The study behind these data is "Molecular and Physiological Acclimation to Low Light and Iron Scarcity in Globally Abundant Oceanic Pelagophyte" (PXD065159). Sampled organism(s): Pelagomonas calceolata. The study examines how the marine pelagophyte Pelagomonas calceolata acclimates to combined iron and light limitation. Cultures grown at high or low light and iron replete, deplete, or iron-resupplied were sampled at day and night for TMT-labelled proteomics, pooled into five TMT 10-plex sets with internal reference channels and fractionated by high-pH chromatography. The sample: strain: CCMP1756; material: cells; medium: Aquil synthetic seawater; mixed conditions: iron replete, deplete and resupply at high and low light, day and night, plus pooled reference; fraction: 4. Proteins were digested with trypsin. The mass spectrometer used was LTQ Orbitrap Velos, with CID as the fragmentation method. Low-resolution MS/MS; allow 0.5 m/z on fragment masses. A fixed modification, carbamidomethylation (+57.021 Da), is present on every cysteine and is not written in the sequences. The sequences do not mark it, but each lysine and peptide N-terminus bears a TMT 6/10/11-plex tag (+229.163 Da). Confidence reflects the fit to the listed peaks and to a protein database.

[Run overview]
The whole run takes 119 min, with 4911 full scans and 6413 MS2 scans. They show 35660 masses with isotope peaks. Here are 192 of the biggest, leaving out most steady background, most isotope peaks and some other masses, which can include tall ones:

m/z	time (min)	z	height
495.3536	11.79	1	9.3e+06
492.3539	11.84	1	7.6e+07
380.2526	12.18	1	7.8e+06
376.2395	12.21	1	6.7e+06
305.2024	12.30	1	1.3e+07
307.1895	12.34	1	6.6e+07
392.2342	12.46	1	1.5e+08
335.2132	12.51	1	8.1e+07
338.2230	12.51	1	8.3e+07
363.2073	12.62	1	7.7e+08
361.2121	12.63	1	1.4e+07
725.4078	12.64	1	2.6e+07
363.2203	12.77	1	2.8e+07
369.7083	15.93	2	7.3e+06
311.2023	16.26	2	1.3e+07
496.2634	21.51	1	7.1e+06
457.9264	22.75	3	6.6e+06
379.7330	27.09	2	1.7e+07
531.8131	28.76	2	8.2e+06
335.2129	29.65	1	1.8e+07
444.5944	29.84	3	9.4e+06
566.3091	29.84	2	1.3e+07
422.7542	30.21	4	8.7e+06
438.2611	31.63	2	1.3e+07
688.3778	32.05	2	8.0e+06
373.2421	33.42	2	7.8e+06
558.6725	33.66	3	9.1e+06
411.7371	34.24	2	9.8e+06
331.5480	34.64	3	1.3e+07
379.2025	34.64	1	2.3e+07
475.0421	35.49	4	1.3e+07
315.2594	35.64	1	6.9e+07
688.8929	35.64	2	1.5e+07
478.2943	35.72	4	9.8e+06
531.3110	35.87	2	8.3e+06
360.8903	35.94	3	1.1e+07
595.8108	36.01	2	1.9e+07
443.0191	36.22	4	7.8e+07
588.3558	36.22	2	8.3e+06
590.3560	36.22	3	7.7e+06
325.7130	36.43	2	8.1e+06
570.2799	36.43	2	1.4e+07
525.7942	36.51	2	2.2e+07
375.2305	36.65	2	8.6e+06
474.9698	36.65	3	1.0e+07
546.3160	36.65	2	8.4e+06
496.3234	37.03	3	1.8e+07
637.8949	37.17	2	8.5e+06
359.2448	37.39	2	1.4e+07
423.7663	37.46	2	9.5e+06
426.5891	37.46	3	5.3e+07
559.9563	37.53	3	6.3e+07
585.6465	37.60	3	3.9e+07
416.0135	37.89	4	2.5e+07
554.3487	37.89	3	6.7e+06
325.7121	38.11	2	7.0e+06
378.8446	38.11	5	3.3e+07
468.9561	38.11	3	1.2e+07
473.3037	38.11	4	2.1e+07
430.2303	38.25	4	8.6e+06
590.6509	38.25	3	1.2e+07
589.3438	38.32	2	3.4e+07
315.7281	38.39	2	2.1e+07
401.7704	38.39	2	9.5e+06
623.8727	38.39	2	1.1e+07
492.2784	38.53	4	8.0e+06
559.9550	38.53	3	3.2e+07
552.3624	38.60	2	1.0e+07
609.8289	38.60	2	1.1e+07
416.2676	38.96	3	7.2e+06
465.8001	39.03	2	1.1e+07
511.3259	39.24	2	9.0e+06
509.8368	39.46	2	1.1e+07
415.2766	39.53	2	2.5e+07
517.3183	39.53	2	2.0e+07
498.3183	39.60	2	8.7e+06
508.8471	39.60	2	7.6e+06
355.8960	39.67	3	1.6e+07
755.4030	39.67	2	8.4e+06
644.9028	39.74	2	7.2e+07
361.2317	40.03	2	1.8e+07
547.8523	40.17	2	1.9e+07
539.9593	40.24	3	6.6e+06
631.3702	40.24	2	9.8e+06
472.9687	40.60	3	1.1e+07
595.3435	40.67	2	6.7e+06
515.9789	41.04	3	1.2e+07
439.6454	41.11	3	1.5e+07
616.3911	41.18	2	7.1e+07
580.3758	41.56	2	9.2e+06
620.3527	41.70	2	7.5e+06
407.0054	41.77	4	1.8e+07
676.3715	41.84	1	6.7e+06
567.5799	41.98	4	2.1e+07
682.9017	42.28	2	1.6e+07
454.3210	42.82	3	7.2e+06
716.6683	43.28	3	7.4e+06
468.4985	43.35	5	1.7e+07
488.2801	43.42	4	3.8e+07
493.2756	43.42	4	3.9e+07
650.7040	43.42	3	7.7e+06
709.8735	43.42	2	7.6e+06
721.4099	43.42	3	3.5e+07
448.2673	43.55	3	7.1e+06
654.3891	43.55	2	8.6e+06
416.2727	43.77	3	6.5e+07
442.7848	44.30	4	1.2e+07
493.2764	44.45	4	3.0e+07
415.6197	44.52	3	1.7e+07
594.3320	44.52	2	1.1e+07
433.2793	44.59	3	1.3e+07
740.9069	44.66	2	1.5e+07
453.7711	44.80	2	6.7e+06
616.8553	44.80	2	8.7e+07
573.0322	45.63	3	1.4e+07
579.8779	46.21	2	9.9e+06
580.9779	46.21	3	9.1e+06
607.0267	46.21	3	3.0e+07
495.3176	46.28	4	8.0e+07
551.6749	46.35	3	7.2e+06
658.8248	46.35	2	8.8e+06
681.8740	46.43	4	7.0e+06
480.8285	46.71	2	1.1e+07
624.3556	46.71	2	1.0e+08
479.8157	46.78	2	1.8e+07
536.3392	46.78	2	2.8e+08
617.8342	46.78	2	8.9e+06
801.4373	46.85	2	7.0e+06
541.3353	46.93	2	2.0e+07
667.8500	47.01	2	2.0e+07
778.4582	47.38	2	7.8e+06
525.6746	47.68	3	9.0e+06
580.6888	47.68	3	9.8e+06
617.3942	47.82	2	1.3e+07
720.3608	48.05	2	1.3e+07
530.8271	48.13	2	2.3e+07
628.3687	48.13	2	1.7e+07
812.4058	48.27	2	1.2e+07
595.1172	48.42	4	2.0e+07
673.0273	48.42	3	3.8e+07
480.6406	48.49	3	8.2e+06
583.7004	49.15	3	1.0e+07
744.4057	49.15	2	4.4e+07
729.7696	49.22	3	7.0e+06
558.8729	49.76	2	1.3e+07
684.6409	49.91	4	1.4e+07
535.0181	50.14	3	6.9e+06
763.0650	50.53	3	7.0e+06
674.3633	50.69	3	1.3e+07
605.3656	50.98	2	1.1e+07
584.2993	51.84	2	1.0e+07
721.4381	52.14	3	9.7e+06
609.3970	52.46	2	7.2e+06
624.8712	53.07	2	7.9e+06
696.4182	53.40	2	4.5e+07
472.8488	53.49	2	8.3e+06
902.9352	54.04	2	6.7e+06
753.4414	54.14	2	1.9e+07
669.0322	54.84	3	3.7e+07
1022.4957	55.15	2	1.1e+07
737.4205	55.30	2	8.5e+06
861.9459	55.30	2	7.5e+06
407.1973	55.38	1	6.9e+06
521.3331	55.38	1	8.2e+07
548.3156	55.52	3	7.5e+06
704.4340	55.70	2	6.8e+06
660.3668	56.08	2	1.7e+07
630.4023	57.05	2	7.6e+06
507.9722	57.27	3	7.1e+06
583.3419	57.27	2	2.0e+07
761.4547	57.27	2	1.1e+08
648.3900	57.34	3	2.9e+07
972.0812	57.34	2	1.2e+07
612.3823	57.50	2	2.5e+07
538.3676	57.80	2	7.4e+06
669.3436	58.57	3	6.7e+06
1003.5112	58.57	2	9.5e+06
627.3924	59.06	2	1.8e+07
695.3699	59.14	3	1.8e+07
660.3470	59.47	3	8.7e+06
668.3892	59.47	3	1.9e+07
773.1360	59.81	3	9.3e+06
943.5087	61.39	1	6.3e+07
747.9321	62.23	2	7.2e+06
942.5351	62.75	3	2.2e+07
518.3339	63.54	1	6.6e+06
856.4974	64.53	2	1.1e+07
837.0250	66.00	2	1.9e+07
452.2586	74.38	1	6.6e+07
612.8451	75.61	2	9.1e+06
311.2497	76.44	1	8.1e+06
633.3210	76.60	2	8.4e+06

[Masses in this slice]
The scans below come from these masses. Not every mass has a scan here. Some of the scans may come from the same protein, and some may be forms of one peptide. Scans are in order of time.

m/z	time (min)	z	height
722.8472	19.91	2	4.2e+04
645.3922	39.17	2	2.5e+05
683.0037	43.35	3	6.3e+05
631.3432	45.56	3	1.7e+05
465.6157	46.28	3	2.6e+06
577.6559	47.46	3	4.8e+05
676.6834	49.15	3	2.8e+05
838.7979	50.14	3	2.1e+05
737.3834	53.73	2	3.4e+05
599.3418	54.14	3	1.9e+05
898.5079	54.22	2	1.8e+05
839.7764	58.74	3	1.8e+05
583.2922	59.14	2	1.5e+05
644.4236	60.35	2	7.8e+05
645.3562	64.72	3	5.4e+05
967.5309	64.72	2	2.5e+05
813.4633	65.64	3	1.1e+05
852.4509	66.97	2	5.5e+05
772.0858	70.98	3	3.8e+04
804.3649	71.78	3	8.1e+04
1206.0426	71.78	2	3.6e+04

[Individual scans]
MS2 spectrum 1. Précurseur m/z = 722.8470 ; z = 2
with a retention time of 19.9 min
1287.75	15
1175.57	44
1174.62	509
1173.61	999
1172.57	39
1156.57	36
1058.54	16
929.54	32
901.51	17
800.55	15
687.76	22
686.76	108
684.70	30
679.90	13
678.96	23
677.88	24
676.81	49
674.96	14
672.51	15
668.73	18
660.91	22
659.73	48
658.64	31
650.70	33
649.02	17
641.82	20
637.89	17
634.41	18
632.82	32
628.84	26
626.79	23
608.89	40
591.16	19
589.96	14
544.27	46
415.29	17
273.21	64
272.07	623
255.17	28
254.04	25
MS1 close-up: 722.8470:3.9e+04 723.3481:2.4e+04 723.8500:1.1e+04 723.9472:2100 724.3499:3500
Match: NAEQQEEDPR (0.99)
From: DM10 domain-containing protein (PECAL_4P24260, A0A8J2SX88)
Fragment matches:
1287.75	15 (unknown)
1175.57	44 (unknown)
1174.62	509 (b8 isotope)
1173.61	999 (b8)
1172.57	39 (unknown)
1156.57	36 (b8-NH3)
1058.54	16 (b7)
929.54	32 (b6)
901.51	17 (unknown)
800.55	15 (unknown)
687.76	22 (unknown)
686.76	108 (unknown)
684.70	30 (unknown)
679.90	13 (unknown)
678.96	23 (unknown)
677.88	24 (unknown)
676.81	49 (unknown)
674.96	14 (unknown)
672.51	15 (unknown)
668.73	18 (unknown)
660.91	22 (unknown)
659.73	48 (unknown)
658.64	31 (unknown)
650.70	33 (unknown)
649.02	17 (unknown)
641.82	20 (unknown)
637.89	17 (unknown)
634.41	18 (unknown)
632.82	32 (unknown)
628.84	26 (unknown)
626.79	23 (unknown)
608.89	40 (unknown)
591.16	19 (unknown)
589.96	14 (unknown)
544.27	46 (b3)
415.29	17 (b2)
273.21	64 (unknown)
272.07	623 (y2)
255.17	28 (y2-NH3)
254.04	25 (y2-H2O)

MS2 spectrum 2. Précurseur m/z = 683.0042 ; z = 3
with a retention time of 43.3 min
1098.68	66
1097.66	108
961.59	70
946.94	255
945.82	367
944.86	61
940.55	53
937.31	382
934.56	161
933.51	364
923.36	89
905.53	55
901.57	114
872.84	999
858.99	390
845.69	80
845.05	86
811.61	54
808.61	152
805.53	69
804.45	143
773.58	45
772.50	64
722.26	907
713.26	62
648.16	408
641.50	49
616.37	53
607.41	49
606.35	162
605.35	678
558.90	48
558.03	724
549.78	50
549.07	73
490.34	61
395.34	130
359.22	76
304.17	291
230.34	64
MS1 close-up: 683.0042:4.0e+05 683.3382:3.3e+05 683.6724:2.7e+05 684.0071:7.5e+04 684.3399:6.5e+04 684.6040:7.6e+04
Match: EMDAQEPVELSREER (0.95)
From: Hsp90 chaperone protein kinase-targeting subunit (PECAL_1P32560, A0A8J2SBH0)
Fragment matches:
1098.68	66 (y9-NH3 isotope)
1097.66	108 (y9-NH3)
961.59	70 (unknown)
946.94	255 (unknown)
945.82	367 (unknown)
944.86	61 (unknown)
940.55	53 (unknown)
937.31	382 (b14++)
934.56	161 (b6 isotope)
933.51	364 (b6)
923.36	89 (unknown)
905.53	55 (a6)
901.57	114 (y7-NH3)
872.84	999 (b13++)
858.99	390 (unknown)
845.69	80 (unknown)
845.05	86 (y14++)
811.61	54 (unknown)
808.61	152 (unknown)
805.53	69 (b5 isotope)
804.45	143 (b5)
773.58	45 (unknown)
772.50	64 (y6-NH3)
722.26	907 (y12++)
713.26	62 (unknown)
648.16	408 (unknown)
641.50	49 (unknown)
616.37	53 (unknown)
607.41	49 (unknown)
606.35	162 (b3 isotope)
605.35	678 (b3)
558.90	48 (unknown)
558.03	724 (y9++)
549.78	50 (unknown)
549.07	73 (unknown)
490.34	61 (b2)
395.34	130 (y6++)
359.22	76 (b1)
304.17	291 (y2)
230.34	64 (unknown)

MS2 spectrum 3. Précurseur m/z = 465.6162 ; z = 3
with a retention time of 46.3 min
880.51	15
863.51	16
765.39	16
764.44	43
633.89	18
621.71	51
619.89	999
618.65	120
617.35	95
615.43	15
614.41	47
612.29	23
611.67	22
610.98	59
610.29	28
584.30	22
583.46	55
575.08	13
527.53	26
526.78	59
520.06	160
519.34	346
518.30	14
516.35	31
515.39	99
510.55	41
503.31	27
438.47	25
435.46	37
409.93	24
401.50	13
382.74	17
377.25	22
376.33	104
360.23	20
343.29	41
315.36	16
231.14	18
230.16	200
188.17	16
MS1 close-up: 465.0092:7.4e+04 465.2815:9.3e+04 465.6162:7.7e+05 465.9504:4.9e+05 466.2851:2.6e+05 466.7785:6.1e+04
Match: ICNFVRK (0.90)
From: Triosephosphate isomerase (PCAL00307_LOCUS16106, A0A6S8WGI4)
Fragment matches:
880.51	15 (unknown)
863.51	16 (b5)
765.39	16 (b4 isotope)
764.44	43 (b4)
633.89	18 (unknown)
621.71	51 (unknown)
619.89	999 (unknown)
618.65	120 (unknown)
617.35	95 (b3)
615.43	15 (y3-NH3 isotope)
614.41	47 (y3-NH3)
612.29	23 (unknown)
611.67	22 (unknown)
610.98	59 (unknown)
610.29	28 (unknown)
584.30	22 (unknown)
583.46	55 (unknown)
575.08	13 (unknown)
527.53	26 (unknown)
526.78	59 (y6++)
520.06	160 (unknown)
519.34	346 (unknown)
518.30	14 (unknown)
516.35	31 (y2-NH3 isotope)
515.39	99 (y2-NH3)
510.55	41 (b6++)
503.31	27 (b2)
438.47	25 (unknown)
435.46	37 (unknown)
409.93	24 (unknown)
401.50	13 (unknown)
382.74	17 (unknown)
377.25	22 (y1 isotope)
376.33	104 (y1)
360.23	20 (unknown)
343.29	41 (b1)
315.36	16 (unknown)
231.14	18 (unknown)
230.16	200 (unknown)
188.17	16 (unknown)

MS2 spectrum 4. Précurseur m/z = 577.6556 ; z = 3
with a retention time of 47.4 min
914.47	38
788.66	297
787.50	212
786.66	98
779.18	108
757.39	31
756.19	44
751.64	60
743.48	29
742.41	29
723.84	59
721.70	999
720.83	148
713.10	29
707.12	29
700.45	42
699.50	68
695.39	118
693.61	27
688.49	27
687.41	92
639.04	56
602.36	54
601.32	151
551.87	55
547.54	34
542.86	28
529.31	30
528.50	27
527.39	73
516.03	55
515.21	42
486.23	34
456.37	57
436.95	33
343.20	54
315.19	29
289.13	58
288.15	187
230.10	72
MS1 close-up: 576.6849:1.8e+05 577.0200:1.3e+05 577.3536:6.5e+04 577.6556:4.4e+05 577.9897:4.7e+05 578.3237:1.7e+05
Match: LLACISSRPGQSGR (0.99)
From: 40S ribosomal protein S8 (PECAL_3P19810, A0A8J2SGD0)
Fragment matches:
914.47	38 (y9-NH3)
788.66	297 (unknown)
787.50	212 (unknown)
786.66	98 (unknown)
779.18	108 (b13++)
757.39	31 (unknown)
756.19	44 (unknown)
751.64	60 (unknown)
743.48	29 (unknown)
742.41	29 (unknown)
723.84	59 (unknown)
721.70	999 (unknown)
720.83	148 (unknown)
713.10	29 (unknown)
707.12	29 (b11++)
700.45	42 (unknown)
699.50	68 (unknown)
695.39	118 (unknown)
693.61	27 (unknown)
688.49	27 (b4 isotope)
687.41	92 (b4)
639.04	56 (unknown)
602.36	54 (y6 isotope)
601.32	151 (y6)
551.87	55 (unknown)
547.54	34 (unknown)
542.86	28 (unknown)
529.31	30 (unknown)
528.50	27 (b3 isotope)
527.39	73 (b3)
516.03	55 (unknown)
515.21	42 (unknown)
486.23	34 (y5-H2O)
456.37	57 (b2)
436.95	33 (unknown)
343.20	54 (b1)
315.19	29 (a1)
289.13	58 (unknown)
288.15	187 (unknown)
230.10	72 (unknown)

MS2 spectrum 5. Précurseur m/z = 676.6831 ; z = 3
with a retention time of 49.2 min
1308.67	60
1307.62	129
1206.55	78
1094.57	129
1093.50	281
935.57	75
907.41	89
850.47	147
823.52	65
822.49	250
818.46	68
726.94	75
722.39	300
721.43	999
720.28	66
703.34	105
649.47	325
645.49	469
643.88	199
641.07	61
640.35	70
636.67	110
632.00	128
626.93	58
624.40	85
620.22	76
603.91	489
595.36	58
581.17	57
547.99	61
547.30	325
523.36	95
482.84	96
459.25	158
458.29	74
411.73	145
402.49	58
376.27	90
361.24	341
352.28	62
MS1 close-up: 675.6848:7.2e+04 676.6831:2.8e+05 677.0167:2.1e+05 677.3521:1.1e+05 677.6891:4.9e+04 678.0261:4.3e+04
Match: DFTQEGGELTPTM(+15.99)K (0.99)
From: AMP-dependent synthetase/ligase domain-containing protein (PECAL_1P09610, A0A8J2SBP7)
Fragment matches:
1308.67	60 (unknown)
1307.62	129 (b10 or y10)
1206.55	78 (b9)
1094.57	129 (b8 isotope)
1093.50	281 (b8)
935.57	75 (y6)
907.41	89 (b6)
850.47	147 (b5)
823.52	65 (y5 isotope)
822.49	250 (y5)
818.46	68 (unknown)
726.94	75 (unknown)
722.39	300 (y4 isotope)
721.43	999 (y4)
720.28	66 (unknown)
703.34	105 (unknown)
649.47	325 (unknown)
645.49	469 (b10-H2O++ or y10-H2O++)
643.88	199 (unknown)
641.07	61 (unknown)
640.35	70 (unknown)
636.67	110 (unknown)
632.00	128 (unknown)
626.93	58 (unknown)
624.40	85 (y3)
620.22	76 (unknown)
603.91	489 (b9++)
595.36	58 (unknown)
581.17	57 (unknown)
547.99	61 (unknown)
547.30	325 (b8++)
523.36	95 (y2)
482.84	96 (b7++)
459.25	158 (unknown)
458.29	74 (unknown)
411.73	145 (y5++)
402.49	58 (unknown)
376.27	90 (y1)
361.24	341 (y4++ or b4++)
352.28	62 (unknown)

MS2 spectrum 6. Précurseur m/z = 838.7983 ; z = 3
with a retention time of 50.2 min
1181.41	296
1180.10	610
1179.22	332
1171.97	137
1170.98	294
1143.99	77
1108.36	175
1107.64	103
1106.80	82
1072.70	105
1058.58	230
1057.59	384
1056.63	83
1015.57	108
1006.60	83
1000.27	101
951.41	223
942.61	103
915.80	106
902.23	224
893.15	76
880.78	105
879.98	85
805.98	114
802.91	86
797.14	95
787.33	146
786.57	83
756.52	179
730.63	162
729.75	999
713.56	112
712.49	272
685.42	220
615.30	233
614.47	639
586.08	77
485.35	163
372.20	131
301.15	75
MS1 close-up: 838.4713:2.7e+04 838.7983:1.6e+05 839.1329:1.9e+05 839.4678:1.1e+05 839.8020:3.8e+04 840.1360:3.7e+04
Match: AALEAAGEDTEGTKPVLVER (0.99)
From: SAP domain-containing protein (PECAL_2P24880, A0A8J2WUZ0)
Fragment matches:
1181.41	296 (unknown)
1180.10	610 (unknown)
1179.22	332 (unknown)
1171.97	137 (unknown)
1170.98	294 (b19++ or y8)
1143.99	77 (unknown)
1108.36	175 (unknown)
1107.64	103 (y19++)
1106.80	82 (unknown)
1072.70	105 (unknown)
1058.58	230 (b9 isotope)
1057.59	384 (b9)
1056.63	83 (b17++)
1015.57	108 (y17++)
1006.60	83 (y17-H2O++)
1000.27	101 (b16++)
951.41	223 (y16++)
942.61	103 (b8)
915.80	106 (y15++)
902.23	224 (b14++)
893.15	76 (b14-H2O++)
880.78	105 (unknown)
879.98	85 (y14++)
805.98	114 (unknown)
802.91	86 (unknown)
797.14	95 (unknown)
787.33	146 (y12++)
786.57	83 (unknown)
756.52	179 (b6)
730.63	162 (unknown)
729.75	999 (y11++)
713.56	112 (y6 isotope)
712.49	272 (y6)
685.42	220 (b5)
615.30	233 (unknown)
614.47	639 (b4 or y9++)
586.08	77 (y8++)
485.35	163 (b3)
372.20	131 (b2)
301.15	75 (b1)

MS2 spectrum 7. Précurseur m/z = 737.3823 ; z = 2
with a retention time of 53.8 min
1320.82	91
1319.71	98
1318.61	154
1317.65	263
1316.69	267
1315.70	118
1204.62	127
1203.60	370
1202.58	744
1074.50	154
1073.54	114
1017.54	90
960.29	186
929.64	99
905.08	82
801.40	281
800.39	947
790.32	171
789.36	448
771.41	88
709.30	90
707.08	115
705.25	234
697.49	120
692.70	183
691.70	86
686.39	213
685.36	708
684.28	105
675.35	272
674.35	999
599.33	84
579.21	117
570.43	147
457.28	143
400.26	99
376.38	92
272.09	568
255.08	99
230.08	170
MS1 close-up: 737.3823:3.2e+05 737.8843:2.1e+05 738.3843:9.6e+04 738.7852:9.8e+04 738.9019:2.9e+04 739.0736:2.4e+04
Match: GLGLDDCLEPR (0.99)
From: RuvB-like helicase (PCAL00307_LOCUS14350, A0A7S4E9J7)
Fragment matches:
1320.82	91 (unknown)
1319.71	98 (unknown)
1318.61	154 (unknown)
1317.65	263 (unknown)
1316.69	267 (unknown)
1315.70	118 (unknown)
1204.62	127 (unknown)
1203.60	370 (b9 isotope)
1202.58	744 (b9)
1074.50	154 (y9)
1073.54	114 (b8)
1017.54	90 (y8)
960.29	186 (unknown)
929.64	99 (unknown)
905.08	82 (unknown)
801.40	281 (b6 isotope)
800.39	947 (b6)
790.32	171 (y6 isotope)
789.36	448 (y6)
771.41	88 (y6-H2O)
709.30	90 (unknown)
707.08	115 (unknown)
705.25	234 (unknown)
697.49	120 (unknown)
692.70	183 (unknown)
691.70	86 (unknown)
686.39	213 (b5 isotope)
685.36	708 (b5)
684.28	105 (unknown)
675.35	272 (y5 isotope)
674.35	999 (y5)
599.33	84 (unknown)
579.21	117 (unknown)
570.43	147 (b4)
457.28	143 (b3)
400.26	99 (b2)
376.38	92 (unknown)
272.09	568 (y2)
255.08	99 (y2-NH3)
230.08	170 (unknown)

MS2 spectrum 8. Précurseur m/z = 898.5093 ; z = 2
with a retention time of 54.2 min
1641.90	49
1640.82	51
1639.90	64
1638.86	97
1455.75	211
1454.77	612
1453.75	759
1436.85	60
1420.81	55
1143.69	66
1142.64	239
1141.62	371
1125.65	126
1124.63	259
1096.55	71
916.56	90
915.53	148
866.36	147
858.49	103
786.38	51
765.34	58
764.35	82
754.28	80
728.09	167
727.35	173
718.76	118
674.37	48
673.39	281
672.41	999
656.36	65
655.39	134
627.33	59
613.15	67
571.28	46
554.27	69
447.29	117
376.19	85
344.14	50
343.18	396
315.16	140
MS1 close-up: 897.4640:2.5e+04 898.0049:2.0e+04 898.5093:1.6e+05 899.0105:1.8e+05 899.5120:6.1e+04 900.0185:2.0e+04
Match: IPNTPEGWPQAK (0.99)
From: Alanine--tRNA ligase (PECAL_5P04600, A0A8J2X5F8)
Fragment matches:
1641.90	49 (unknown)
1640.82	51 (unknown)
1639.90	64 (unknown)
1638.86	97 (unknown)
1455.75	211 (unknown)
1454.77	612 (y11 isotope)
1453.75	759 (y11)
1436.85	60 (y11-NH3)
1420.81	55 (b11)
1143.69	66 (unknown)
1142.64	239 (y8 isotope)
1141.62	371 (y8)
1125.65	126 (b8 isotope)
1124.63	259 (b8)
1096.55	71 (a8)
916.56	90 (y6 isotope)
915.53	148 (y6)
866.36	147 (unknown)
858.49	103 (y5)
786.38	51 (unknown)
765.34	58 (unknown)
764.35	82 (unknown)
754.28	80 (unknown)
728.09	167 (unknown)
727.35	173 (y11++)
718.76	118 (unknown)
674.37	48 (unknown)
673.39	281 (y4 isotope)
672.41	999 (y4)
656.36	65 (b4 isotope)
655.39	134 (b4)
627.33	59 (a4)
613.15	67 (unknown)
571.28	46 (y8++)
554.27	69 (b3)
447.29	117 (y2)
376.19	85 (y1)
344.14	50 (unknown)
343.18	396 (b1)
315.16	140 (a1)

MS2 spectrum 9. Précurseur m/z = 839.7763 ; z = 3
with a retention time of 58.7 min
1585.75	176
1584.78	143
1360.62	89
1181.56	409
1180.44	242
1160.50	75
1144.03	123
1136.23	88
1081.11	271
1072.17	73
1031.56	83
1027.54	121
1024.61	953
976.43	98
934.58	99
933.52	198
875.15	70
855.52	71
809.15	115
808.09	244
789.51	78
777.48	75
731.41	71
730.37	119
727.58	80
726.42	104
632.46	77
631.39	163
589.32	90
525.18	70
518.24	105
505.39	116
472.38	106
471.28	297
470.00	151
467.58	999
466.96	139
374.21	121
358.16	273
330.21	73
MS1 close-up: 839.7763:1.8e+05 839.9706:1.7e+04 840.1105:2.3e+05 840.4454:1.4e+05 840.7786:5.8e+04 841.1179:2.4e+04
Match: QLPGTETAIAEEDGEVIFRGR (0.99)
From: AMP-dependent synthetase/ligase domain-containing protein (PECAL_1P09610, A0A8J2SBP7)
Fragment matches:
1585.75	176 (b13 isotope)
1584.78	143 (b13)
1360.62	89 (y12-NH3)
1181.56	409 (unknown)
1180.44	242 (unknown)
1160.50	75 (y10-NH3)
1144.03	123 (b19++)
1136.23	88 (unknown)
1081.11	271 (unknown)
1072.17	73 (unknown)
1031.56	83 (y9-NH3)
1027.54	121 (b8)
1024.61	953 (unknown)
976.43	98 (unknown)
934.58	99 (y8 isotope)
933.52	198 (y8)
875.15	70 (unknown)
855.52	71 (b6)
809.15	115 (unknown)
808.09	244 (unknown)
789.51	78 (unknown)
777.48	75 (unknown)
731.41	71 (y6-NH3 isotope)
730.37	119 (y6-NH3)
727.58	80 (unknown)
726.42	104 (b5)
632.46	77 (y5-NH3 isotope)
631.39	163 (y5-NH3)
589.32	90 (y10++)
525.18	70 (y9++)
518.24	105 (y4-NH3)
505.39	116 (unknown)
472.38	106 (b2 isotope)
471.28	297 (b2)
470.00	151 (unknown)
467.58	999 (y8++)
466.96	139 (unknown)
374.21	121 (y6++)
358.16	273 (b1)
330.21	73 (a1)

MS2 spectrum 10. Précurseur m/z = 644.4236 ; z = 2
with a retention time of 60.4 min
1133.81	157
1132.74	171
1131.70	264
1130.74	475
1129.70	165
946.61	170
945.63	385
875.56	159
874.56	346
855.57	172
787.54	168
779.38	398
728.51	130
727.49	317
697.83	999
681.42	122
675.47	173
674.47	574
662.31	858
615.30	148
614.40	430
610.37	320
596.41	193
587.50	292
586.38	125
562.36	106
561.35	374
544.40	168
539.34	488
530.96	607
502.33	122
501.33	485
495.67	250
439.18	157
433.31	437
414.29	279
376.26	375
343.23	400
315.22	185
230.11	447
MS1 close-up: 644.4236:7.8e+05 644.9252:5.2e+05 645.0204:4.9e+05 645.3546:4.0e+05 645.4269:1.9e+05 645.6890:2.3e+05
Match: LASILQGK (0.99)
From: Alanine--tRNA ligase (PECAL_5P04600, A0A8J2X5F8)
Fragment matches:
1133.81	157 (unknown)
1132.74	171 (unknown)
1131.70	264 (unknown)
1130.74	475 (unknown)
1129.70	165 (unknown)
946.61	170 (y7 isotope)
945.63	385 (y7)
875.56	159 (y6 isotope)
874.56	346 (y6)
855.57	172 (b6)
787.54	168 (y5)
779.38	398 (unknown)
728.51	130 (b5 isotope)
727.49	317 (b5)
697.83	999 (unknown)
681.42	122 (unknown)
675.47	173 (y4 isotope)
674.47	574 (y4)
662.31	858 (unknown)
615.30	148 (b4 isotope)
614.40	430 (b4)
610.37	320 (unknown)
596.41	193 (b4-H2O)
587.50	292 (unknown)
586.38	125 (a4)
562.36	106 (y3 isotope)
561.35	374 (y3)
544.40	168 (y3-NH3)
539.34	488 (unknown)
530.96	607 (unknown)
502.33	122 (b3 isotope)
501.33	485 (b3)
495.67	250 (unknown)
439.18	157 (unknown)
433.31	437 (y2)
414.29	279 (b2)
376.26	375 (y1)
343.23	400 (b1)
315.22	185 (a1)
230.11	447 (unknown)

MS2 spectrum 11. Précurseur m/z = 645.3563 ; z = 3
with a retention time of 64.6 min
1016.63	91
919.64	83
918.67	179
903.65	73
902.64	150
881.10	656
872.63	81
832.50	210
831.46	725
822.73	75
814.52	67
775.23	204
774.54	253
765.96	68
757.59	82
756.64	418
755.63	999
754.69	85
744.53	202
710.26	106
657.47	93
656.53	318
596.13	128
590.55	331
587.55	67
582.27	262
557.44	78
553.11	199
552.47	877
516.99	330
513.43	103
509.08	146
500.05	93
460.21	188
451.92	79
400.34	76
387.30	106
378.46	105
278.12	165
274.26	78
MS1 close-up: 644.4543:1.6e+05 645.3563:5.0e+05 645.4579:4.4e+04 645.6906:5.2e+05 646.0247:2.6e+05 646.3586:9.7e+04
Match: VLDVVYNASNNELVR (0.99)
From: 40S ribosomal protein S8 (PECAL_3P19810, A0A8J2SGD0)
Fragment matches:
1016.63	91 (y9)
919.64	83 (b6 isotope)
918.67	179 (b6)
903.65	73 (y8 isotope)
902.64	150 (y8)
881.10	656 (unknown)
872.63	81 (unknown)
832.50	210 (y7 isotope)
831.46	725 (y7)
822.73	75 (unknown)
814.52	67 (y7-NH3)
775.23	204 (unknown)
774.54	253 (b12++)
765.96	68 (unknown)
757.59	82 (unknown)
756.64	418 (b5 isotope)
755.63	999 (b5)
754.69	85 (unknown)
744.53	202 (y6)
710.26	106 (b11++)
657.47	93 (b4 isotope)
656.53	318 (b4)
596.13	128 (b9++)
590.55	331 (y10++)
587.55	67 (unknown)
582.27	262 (unknown)
557.44	78 (b3)
553.11	199 (unknown)
552.47	877 (b8++)
516.99	330 (b7++)
513.43	103 (unknown)
509.08	146 (y9++)
500.05	93 (y9-H2O++)
460.21	188 (unknown)
451.92	79 (y8++)
400.34	76 (unknown)
387.30	106 (y3)
378.46	105 (b5++)
278.12	165 (unknown)
274.26	78 (y2)

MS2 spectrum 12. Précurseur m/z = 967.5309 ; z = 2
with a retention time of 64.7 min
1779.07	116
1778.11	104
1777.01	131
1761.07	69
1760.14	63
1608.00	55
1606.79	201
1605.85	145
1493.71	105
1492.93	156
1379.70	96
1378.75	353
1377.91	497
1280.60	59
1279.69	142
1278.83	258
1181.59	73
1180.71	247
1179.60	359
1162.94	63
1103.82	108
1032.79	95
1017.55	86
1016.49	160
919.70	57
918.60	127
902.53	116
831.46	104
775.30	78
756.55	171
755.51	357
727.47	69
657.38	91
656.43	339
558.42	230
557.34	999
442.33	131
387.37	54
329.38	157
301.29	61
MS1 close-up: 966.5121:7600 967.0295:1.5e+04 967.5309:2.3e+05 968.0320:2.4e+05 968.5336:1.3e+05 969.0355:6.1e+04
The same neutral mass as scan 11, in a different charge state and at about the same time. Shared peaks include scan 11's b3, b4, b5, b6, y3, y7, y8 and y9.
Match: VLDVVYNASNNELVR (0.99)
From: 40S ribosomal protein S8 (PECAL_3P19810, A0A8J2SGD0)
Fragment matches:
1779.07	116 (unknown)
1778.11	104 (unknown)
1777.01	131 (unknown)
1761.07	69 (b14 isotope)
1760.14	63 (b14)
1608.00	55 (unknown)
1606.79	201 (unknown)
1605.85	145 (y14)
1493.71	105 (unknown)
1492.93	156 (y13)
1379.70	96 (unknown)
1378.75	353 (y12 isotope)
1377.91	497 (y12)
1280.60	59 (unknown)
1279.69	142 (y11 isotope)
1278.83	258 (y11)
1181.59	73 (unknown)
1180.71	247 (y10 isotope)
1179.60	359 (y10)
1162.94	63 (unknown)
1103.82	108 (b8)
1032.79	95 (b7)
1017.55	86 (y9 isotope)
1016.49	160 (y9)
919.70	57 (b6 isotope)
918.60	127 (b6)
902.53	116 (y8)
831.46	104 (y7)
775.30	78 (unknown)
756.55	171 (b5 isotope)
755.51	357 (b5)
727.47	69 (unknown)
657.38	91 (b4 isotope)
656.43	339 (b4)
558.42	230 (b3 isotope)
557.34	999 (b3)
442.33	131 (b2)
387.37	54 (y3)
329.38	157 (b1)
301.29	61 (a1)

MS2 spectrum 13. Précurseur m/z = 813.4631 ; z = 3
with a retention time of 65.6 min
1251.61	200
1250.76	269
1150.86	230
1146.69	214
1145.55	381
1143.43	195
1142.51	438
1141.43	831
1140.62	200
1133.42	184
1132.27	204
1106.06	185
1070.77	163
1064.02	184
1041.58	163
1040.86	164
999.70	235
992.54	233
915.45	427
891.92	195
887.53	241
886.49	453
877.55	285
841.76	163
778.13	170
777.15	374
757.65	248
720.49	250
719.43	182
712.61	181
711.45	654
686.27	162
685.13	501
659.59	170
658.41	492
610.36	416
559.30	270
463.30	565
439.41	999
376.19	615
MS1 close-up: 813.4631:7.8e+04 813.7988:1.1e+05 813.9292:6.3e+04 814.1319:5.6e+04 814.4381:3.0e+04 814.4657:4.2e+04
Match: ESLVVELASMSADSGKK (0.99)
From: Uncharacterized protein (PCAL00307_LOCUS2685, A0A7S4E374)
Fragment matches:
1251.61	200 (unknown)
1250.76	269 (unknown)
1150.86	230 (y7)
1146.69	214 (unknown)
1145.55	381 (unknown)
1143.43	195 (unknown)
1142.51	438 (unknown)
1141.43	831 (unknown)
1140.62	200 (unknown)
1133.42	184 (unknown)
1132.27	204 (unknown)
1106.06	185 (unknown)
1070.77	163 (b8)
1064.02	184 (unknown)
1041.58	163 (unknown)
1040.86	164 (y16++)
999.70	235 (b7)
992.54	233 (y5)
915.45	427 (unknown)
891.92	195 (unknown)
887.53	241 (b6 isotope)
886.49	453 (b6)
877.55	285 (y4)
841.76	163 (y12++)
778.13	170 (unknown)
777.15	374 (y11++)
757.65	248 (b5)
720.49	250 (y10++)
719.43	182 (unknown)
712.61	181 (unknown)
711.45	654 (unknown)
686.27	162 (unknown)
685.13	501 (y9++)
659.59	170 (b4 isotope)
658.41	492 (b4)
610.36	416 (unknown)
559.30	270 (b3)
463.30	565 (unknown)
439.41	999 (y4++)
376.19	615 (y1)

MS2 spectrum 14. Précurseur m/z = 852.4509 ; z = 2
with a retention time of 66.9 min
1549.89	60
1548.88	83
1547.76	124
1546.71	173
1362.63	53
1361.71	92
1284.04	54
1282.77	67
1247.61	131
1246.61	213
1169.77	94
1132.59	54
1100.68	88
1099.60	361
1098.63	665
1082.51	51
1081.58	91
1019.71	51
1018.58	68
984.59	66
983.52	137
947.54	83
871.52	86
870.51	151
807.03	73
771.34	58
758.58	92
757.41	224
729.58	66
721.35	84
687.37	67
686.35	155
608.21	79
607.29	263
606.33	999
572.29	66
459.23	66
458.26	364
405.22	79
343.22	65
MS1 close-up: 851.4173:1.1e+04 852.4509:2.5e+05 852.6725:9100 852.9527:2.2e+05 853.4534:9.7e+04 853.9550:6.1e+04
Match: LDNNALLDALCSR (0.99)
From: DM10 domain-containing protein (PECAL_4P24260, A0A8J2SX88)
Fragment matches:
1549.89	60 (unknown)
1548.88	83 (unknown)
1547.76	124 (unknown)
1546.71	173 (unknown)
1362.63	53 (y12 isotope)
1361.71	92 (y12)
1284.04	54 (unknown)
1282.77	67 (b10)
1247.61	131 (y11 isotope)
1246.61	213 (y11)
1169.77	94 (b9)
1132.59	54 (y10)
1100.68	88 (unknown)
1099.60	361 (b8 isotope)
1098.63	665 (b8)
1082.51	51 (b8-NH3 isotope)
1081.58	91 (b8-NH3)
1019.71	51 (y9 isotope)
1018.58	68 (y9)
984.59	66 (b7 isotope)
983.52	137 (b7)
947.54	83 (y8)
871.52	86 (b6 isotope)
870.51	151 (b6)
807.03	73 (unknown)
771.34	58 (unknown)
758.58	92 (b5 isotope)
757.41	224 (b5)
729.58	66 (unknown)
721.35	84 (y6)
687.37	67 (b4 isotope)
686.35	155 (b4)
608.21	79 (unknown)
607.29	263 (y5 isotope)
606.33	999 (y5)
572.29	66 (b3)
459.23	66 (b2 isotope)
458.26	364 (b2)
405.22	79 (y3-NH3)
343.22	65 (b1)

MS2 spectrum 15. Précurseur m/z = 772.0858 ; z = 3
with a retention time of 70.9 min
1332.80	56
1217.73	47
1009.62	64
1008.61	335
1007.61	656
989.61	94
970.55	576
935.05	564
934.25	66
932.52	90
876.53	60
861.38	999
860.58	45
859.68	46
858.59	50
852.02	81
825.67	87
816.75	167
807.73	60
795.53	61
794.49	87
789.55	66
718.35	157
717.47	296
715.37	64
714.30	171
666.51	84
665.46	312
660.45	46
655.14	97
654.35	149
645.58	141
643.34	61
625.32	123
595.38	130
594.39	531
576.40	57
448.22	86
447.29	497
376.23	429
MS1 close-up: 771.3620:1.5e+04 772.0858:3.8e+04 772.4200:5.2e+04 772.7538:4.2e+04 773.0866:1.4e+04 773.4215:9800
Match: IVAFESMPLDTSEAFAK (0.99)
From: Alanine--tRNA ligase (PECAL_5P04600, A0A8J2X5F8)
Fragment matches:
1332.80	56 (b10)
1217.73	47 (b9)
1009.62	64 (unknown)
1008.61	335 (b7 isotope)
1007.61	656 (b7)
989.61	94 (b7-H2O)
970.55	576 (unknown)
935.05	564 (unknown)
934.25	66 (unknown)
932.52	90 (unknown)
876.53	60 (b6)
861.38	999 (b14++)
860.58	45 (unknown)
859.68	46 (unknown)
858.59	50 (b6-H2O)
852.02	81 (b14-H2O++)
825.67	87 (b13++)
816.75	167 (unknown)
807.73	60 (unknown)
795.53	61 (unknown)
794.49	87 (y5)
789.55	66 (b5)
718.35	157 (unknown)
717.47	296 (b11++)
715.37	64 (unknown)
714.30	171 (unknown)
666.51	84 (y4 isotope)
665.46	312 (y4)
660.45	46 (b4)
655.14	97 (unknown)
654.35	149 (y10++)
645.58	141 (y10-H2O++)
643.34	61 (unknown)
625.32	123 (unknown)
595.38	130 (y3 isotope)
594.39	531 (y3)
576.40	57 (y3-H2O)
448.22	86 (y2 isotope)
447.29	497 (y2)
376.23	429 (y1)

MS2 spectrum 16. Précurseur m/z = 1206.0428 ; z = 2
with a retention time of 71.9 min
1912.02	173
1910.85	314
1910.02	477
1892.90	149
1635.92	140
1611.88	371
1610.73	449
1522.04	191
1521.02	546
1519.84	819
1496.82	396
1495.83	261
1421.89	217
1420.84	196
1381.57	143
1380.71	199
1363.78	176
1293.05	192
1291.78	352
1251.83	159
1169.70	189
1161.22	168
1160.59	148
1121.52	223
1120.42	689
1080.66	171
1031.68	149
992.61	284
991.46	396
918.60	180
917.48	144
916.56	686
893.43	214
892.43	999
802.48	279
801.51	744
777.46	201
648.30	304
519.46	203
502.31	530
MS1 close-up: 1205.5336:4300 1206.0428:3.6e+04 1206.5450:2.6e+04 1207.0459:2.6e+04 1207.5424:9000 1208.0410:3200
Match: CEEEDVEMEDDALDLLTR (0.99)
From: RuvB-like helicase (PCAL00307_LOCUS14350, A0A7S4E9J7)
Fragment matches:
1912.02	173 (unknown)
1910.85	314 (b14 isotope)
1910.02	477 (b14)
1892.90	149 (y16)
1635.92	140 (unknown)
1611.88	371 (b11 isotope)
1610.73	449 (b11)
1522.04	191 (unknown)
1521.02	546 (y13 isotope)
1519.84	819 (y13)
1496.82	396 (unknown)
1495.83	261 (b10)
1421.89	217 (y12 isotope)
1420.84	196 (y12)
1381.57	143 (b9 isotope)
1380.71	199 (b9)
1363.78	176 (unknown)
1293.05	192 (unknown)
1291.78	352 (y11)
1251.83	159 (b8)
1169.70	189 (unknown)
1161.22	168 (unknown)
1160.59	148 (y10)
1121.52	223 (b7 isotope)
1120.42	689 (b7)
1080.66	171 (unknown)
1031.68	149 (y9)
992.61	284 (b6 isotope)
991.46	396 (b6)
918.60	180 (unknown)
917.48	144 (y8 isotope)
916.56	686 (y8)
893.43	214 (b5 isotope)
892.43	999 (b5)
802.48	279 (y7 isotope)
801.51	744 (y7)
777.46	201 (b4)
648.30	304 (b3)
519.46	203 (b2)
502.31	530 (y4)

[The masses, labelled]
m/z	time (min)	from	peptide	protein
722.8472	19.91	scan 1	NAEQQEEDPR	DM10 domain-containing protein (A0A8J2SX88)
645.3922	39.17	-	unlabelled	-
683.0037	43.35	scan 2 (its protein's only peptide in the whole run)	EMDAQEPVELSREER	Hsp90 chaperone protein kinase-targeting subunit (A0A8J2SBH0) (rests on one peptide)
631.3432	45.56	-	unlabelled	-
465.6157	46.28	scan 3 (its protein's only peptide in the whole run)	ICNFVRK	Triosephosphate isomerase (A0A6S8WGI4) (rests on one peptide)
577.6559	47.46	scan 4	LLACISSRPGQSGR	40S ribosomal protein S8 (A0A8J2SGD0)
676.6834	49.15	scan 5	DFTQEGGELTPTM(+15.99)K	AMP-dependent synthetase/ligase domain-containing protein (A0A8J2SBP7)
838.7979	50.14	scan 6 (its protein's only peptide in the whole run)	AALEAAGEDTEGTKPVLVER	SAP domain-containing protein (A0A8J2WUZ0) (rests on one peptide)
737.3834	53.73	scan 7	GLGLDDCLEPR	RuvB-like helicase (A0A7S4E9J7)
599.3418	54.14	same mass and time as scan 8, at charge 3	IPNTPEGWPQAK	Alanine--tRNA ligase (A0A8J2X5F8)
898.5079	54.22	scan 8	IPNTPEGWPQAK	Alanine--tRNA ligase (A0A8J2X5F8)
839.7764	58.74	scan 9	QLPGTETAIAEEDGEVIFRGR	AMP-dependent synthetase/ligase domain-containing protein (A0A8J2SBP7)
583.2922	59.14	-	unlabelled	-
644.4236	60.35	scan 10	LASILQGK	Alanine--tRNA ligase (A0A8J2X5F8)
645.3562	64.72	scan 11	VLDVVYNASNNELVR	40S ribosomal protein S8 (A0A8J2SGD0)
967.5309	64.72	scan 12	VLDVVYNASNNELVR	40S ribosomal protein S8 (A0A8J2SGD0)
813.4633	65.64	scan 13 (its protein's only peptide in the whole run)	ESLVVELASMSADSGKK	Uncharacterized protein (A0A7S4E374) (rests on one peptide)
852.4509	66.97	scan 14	LDNNALLDALCSR	DM10 domain-containing protein (A0A8J2SX88)
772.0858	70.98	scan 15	IVAFESMPLDTSEAFAK	Alanine--tRNA ligase (A0A8J2X5F8)
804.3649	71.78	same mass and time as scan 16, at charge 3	CEEEDVEMEDDALDLLTR	RuvB-like helicase (A0A7S4E9J7)
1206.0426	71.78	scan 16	CEEEDVEMEDDALDLLTR	RuvB-like helicase (A0A7S4E9J7)

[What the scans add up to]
- Scans 1 and 14: 2 peptides of DM10 domain-containing protein (PECAL_4P24260, A0A8J2SX88). These scans cover residues 874-886 and 897-906 of its 914 residues.
- Scans 4, 11 and 12: 2 peptides of 40S ribosomal protein S8 (PECAL_3P19810, A0A8J2SGD0). These scans cover residues 78-92 and 169-182 of its 208 residues.
- Scans 5 and 9: 2 peptides of AMP-dependent synthetase/ligase domain-containing protein (PECAL_1P09610, A0A8J2SBP7). These scans cover residues 444-464 and 620-633 of its 652 residues.
- Scans 7 and 16: 2 peptides of RuvB-like helicase (PCAL00307_LOCUS14350, A0A7S4E9J7). These scans cover residues 31-41 and 378-395 of its 470 residues.
- Scans 8, 10 and 15: 3 peptides of Alanine--tRNA ligase (PECAL_5P04600, A0A8J2X5F8). These scans cover residues 18-29, 271-278 and 813-829 of its 1000 residues.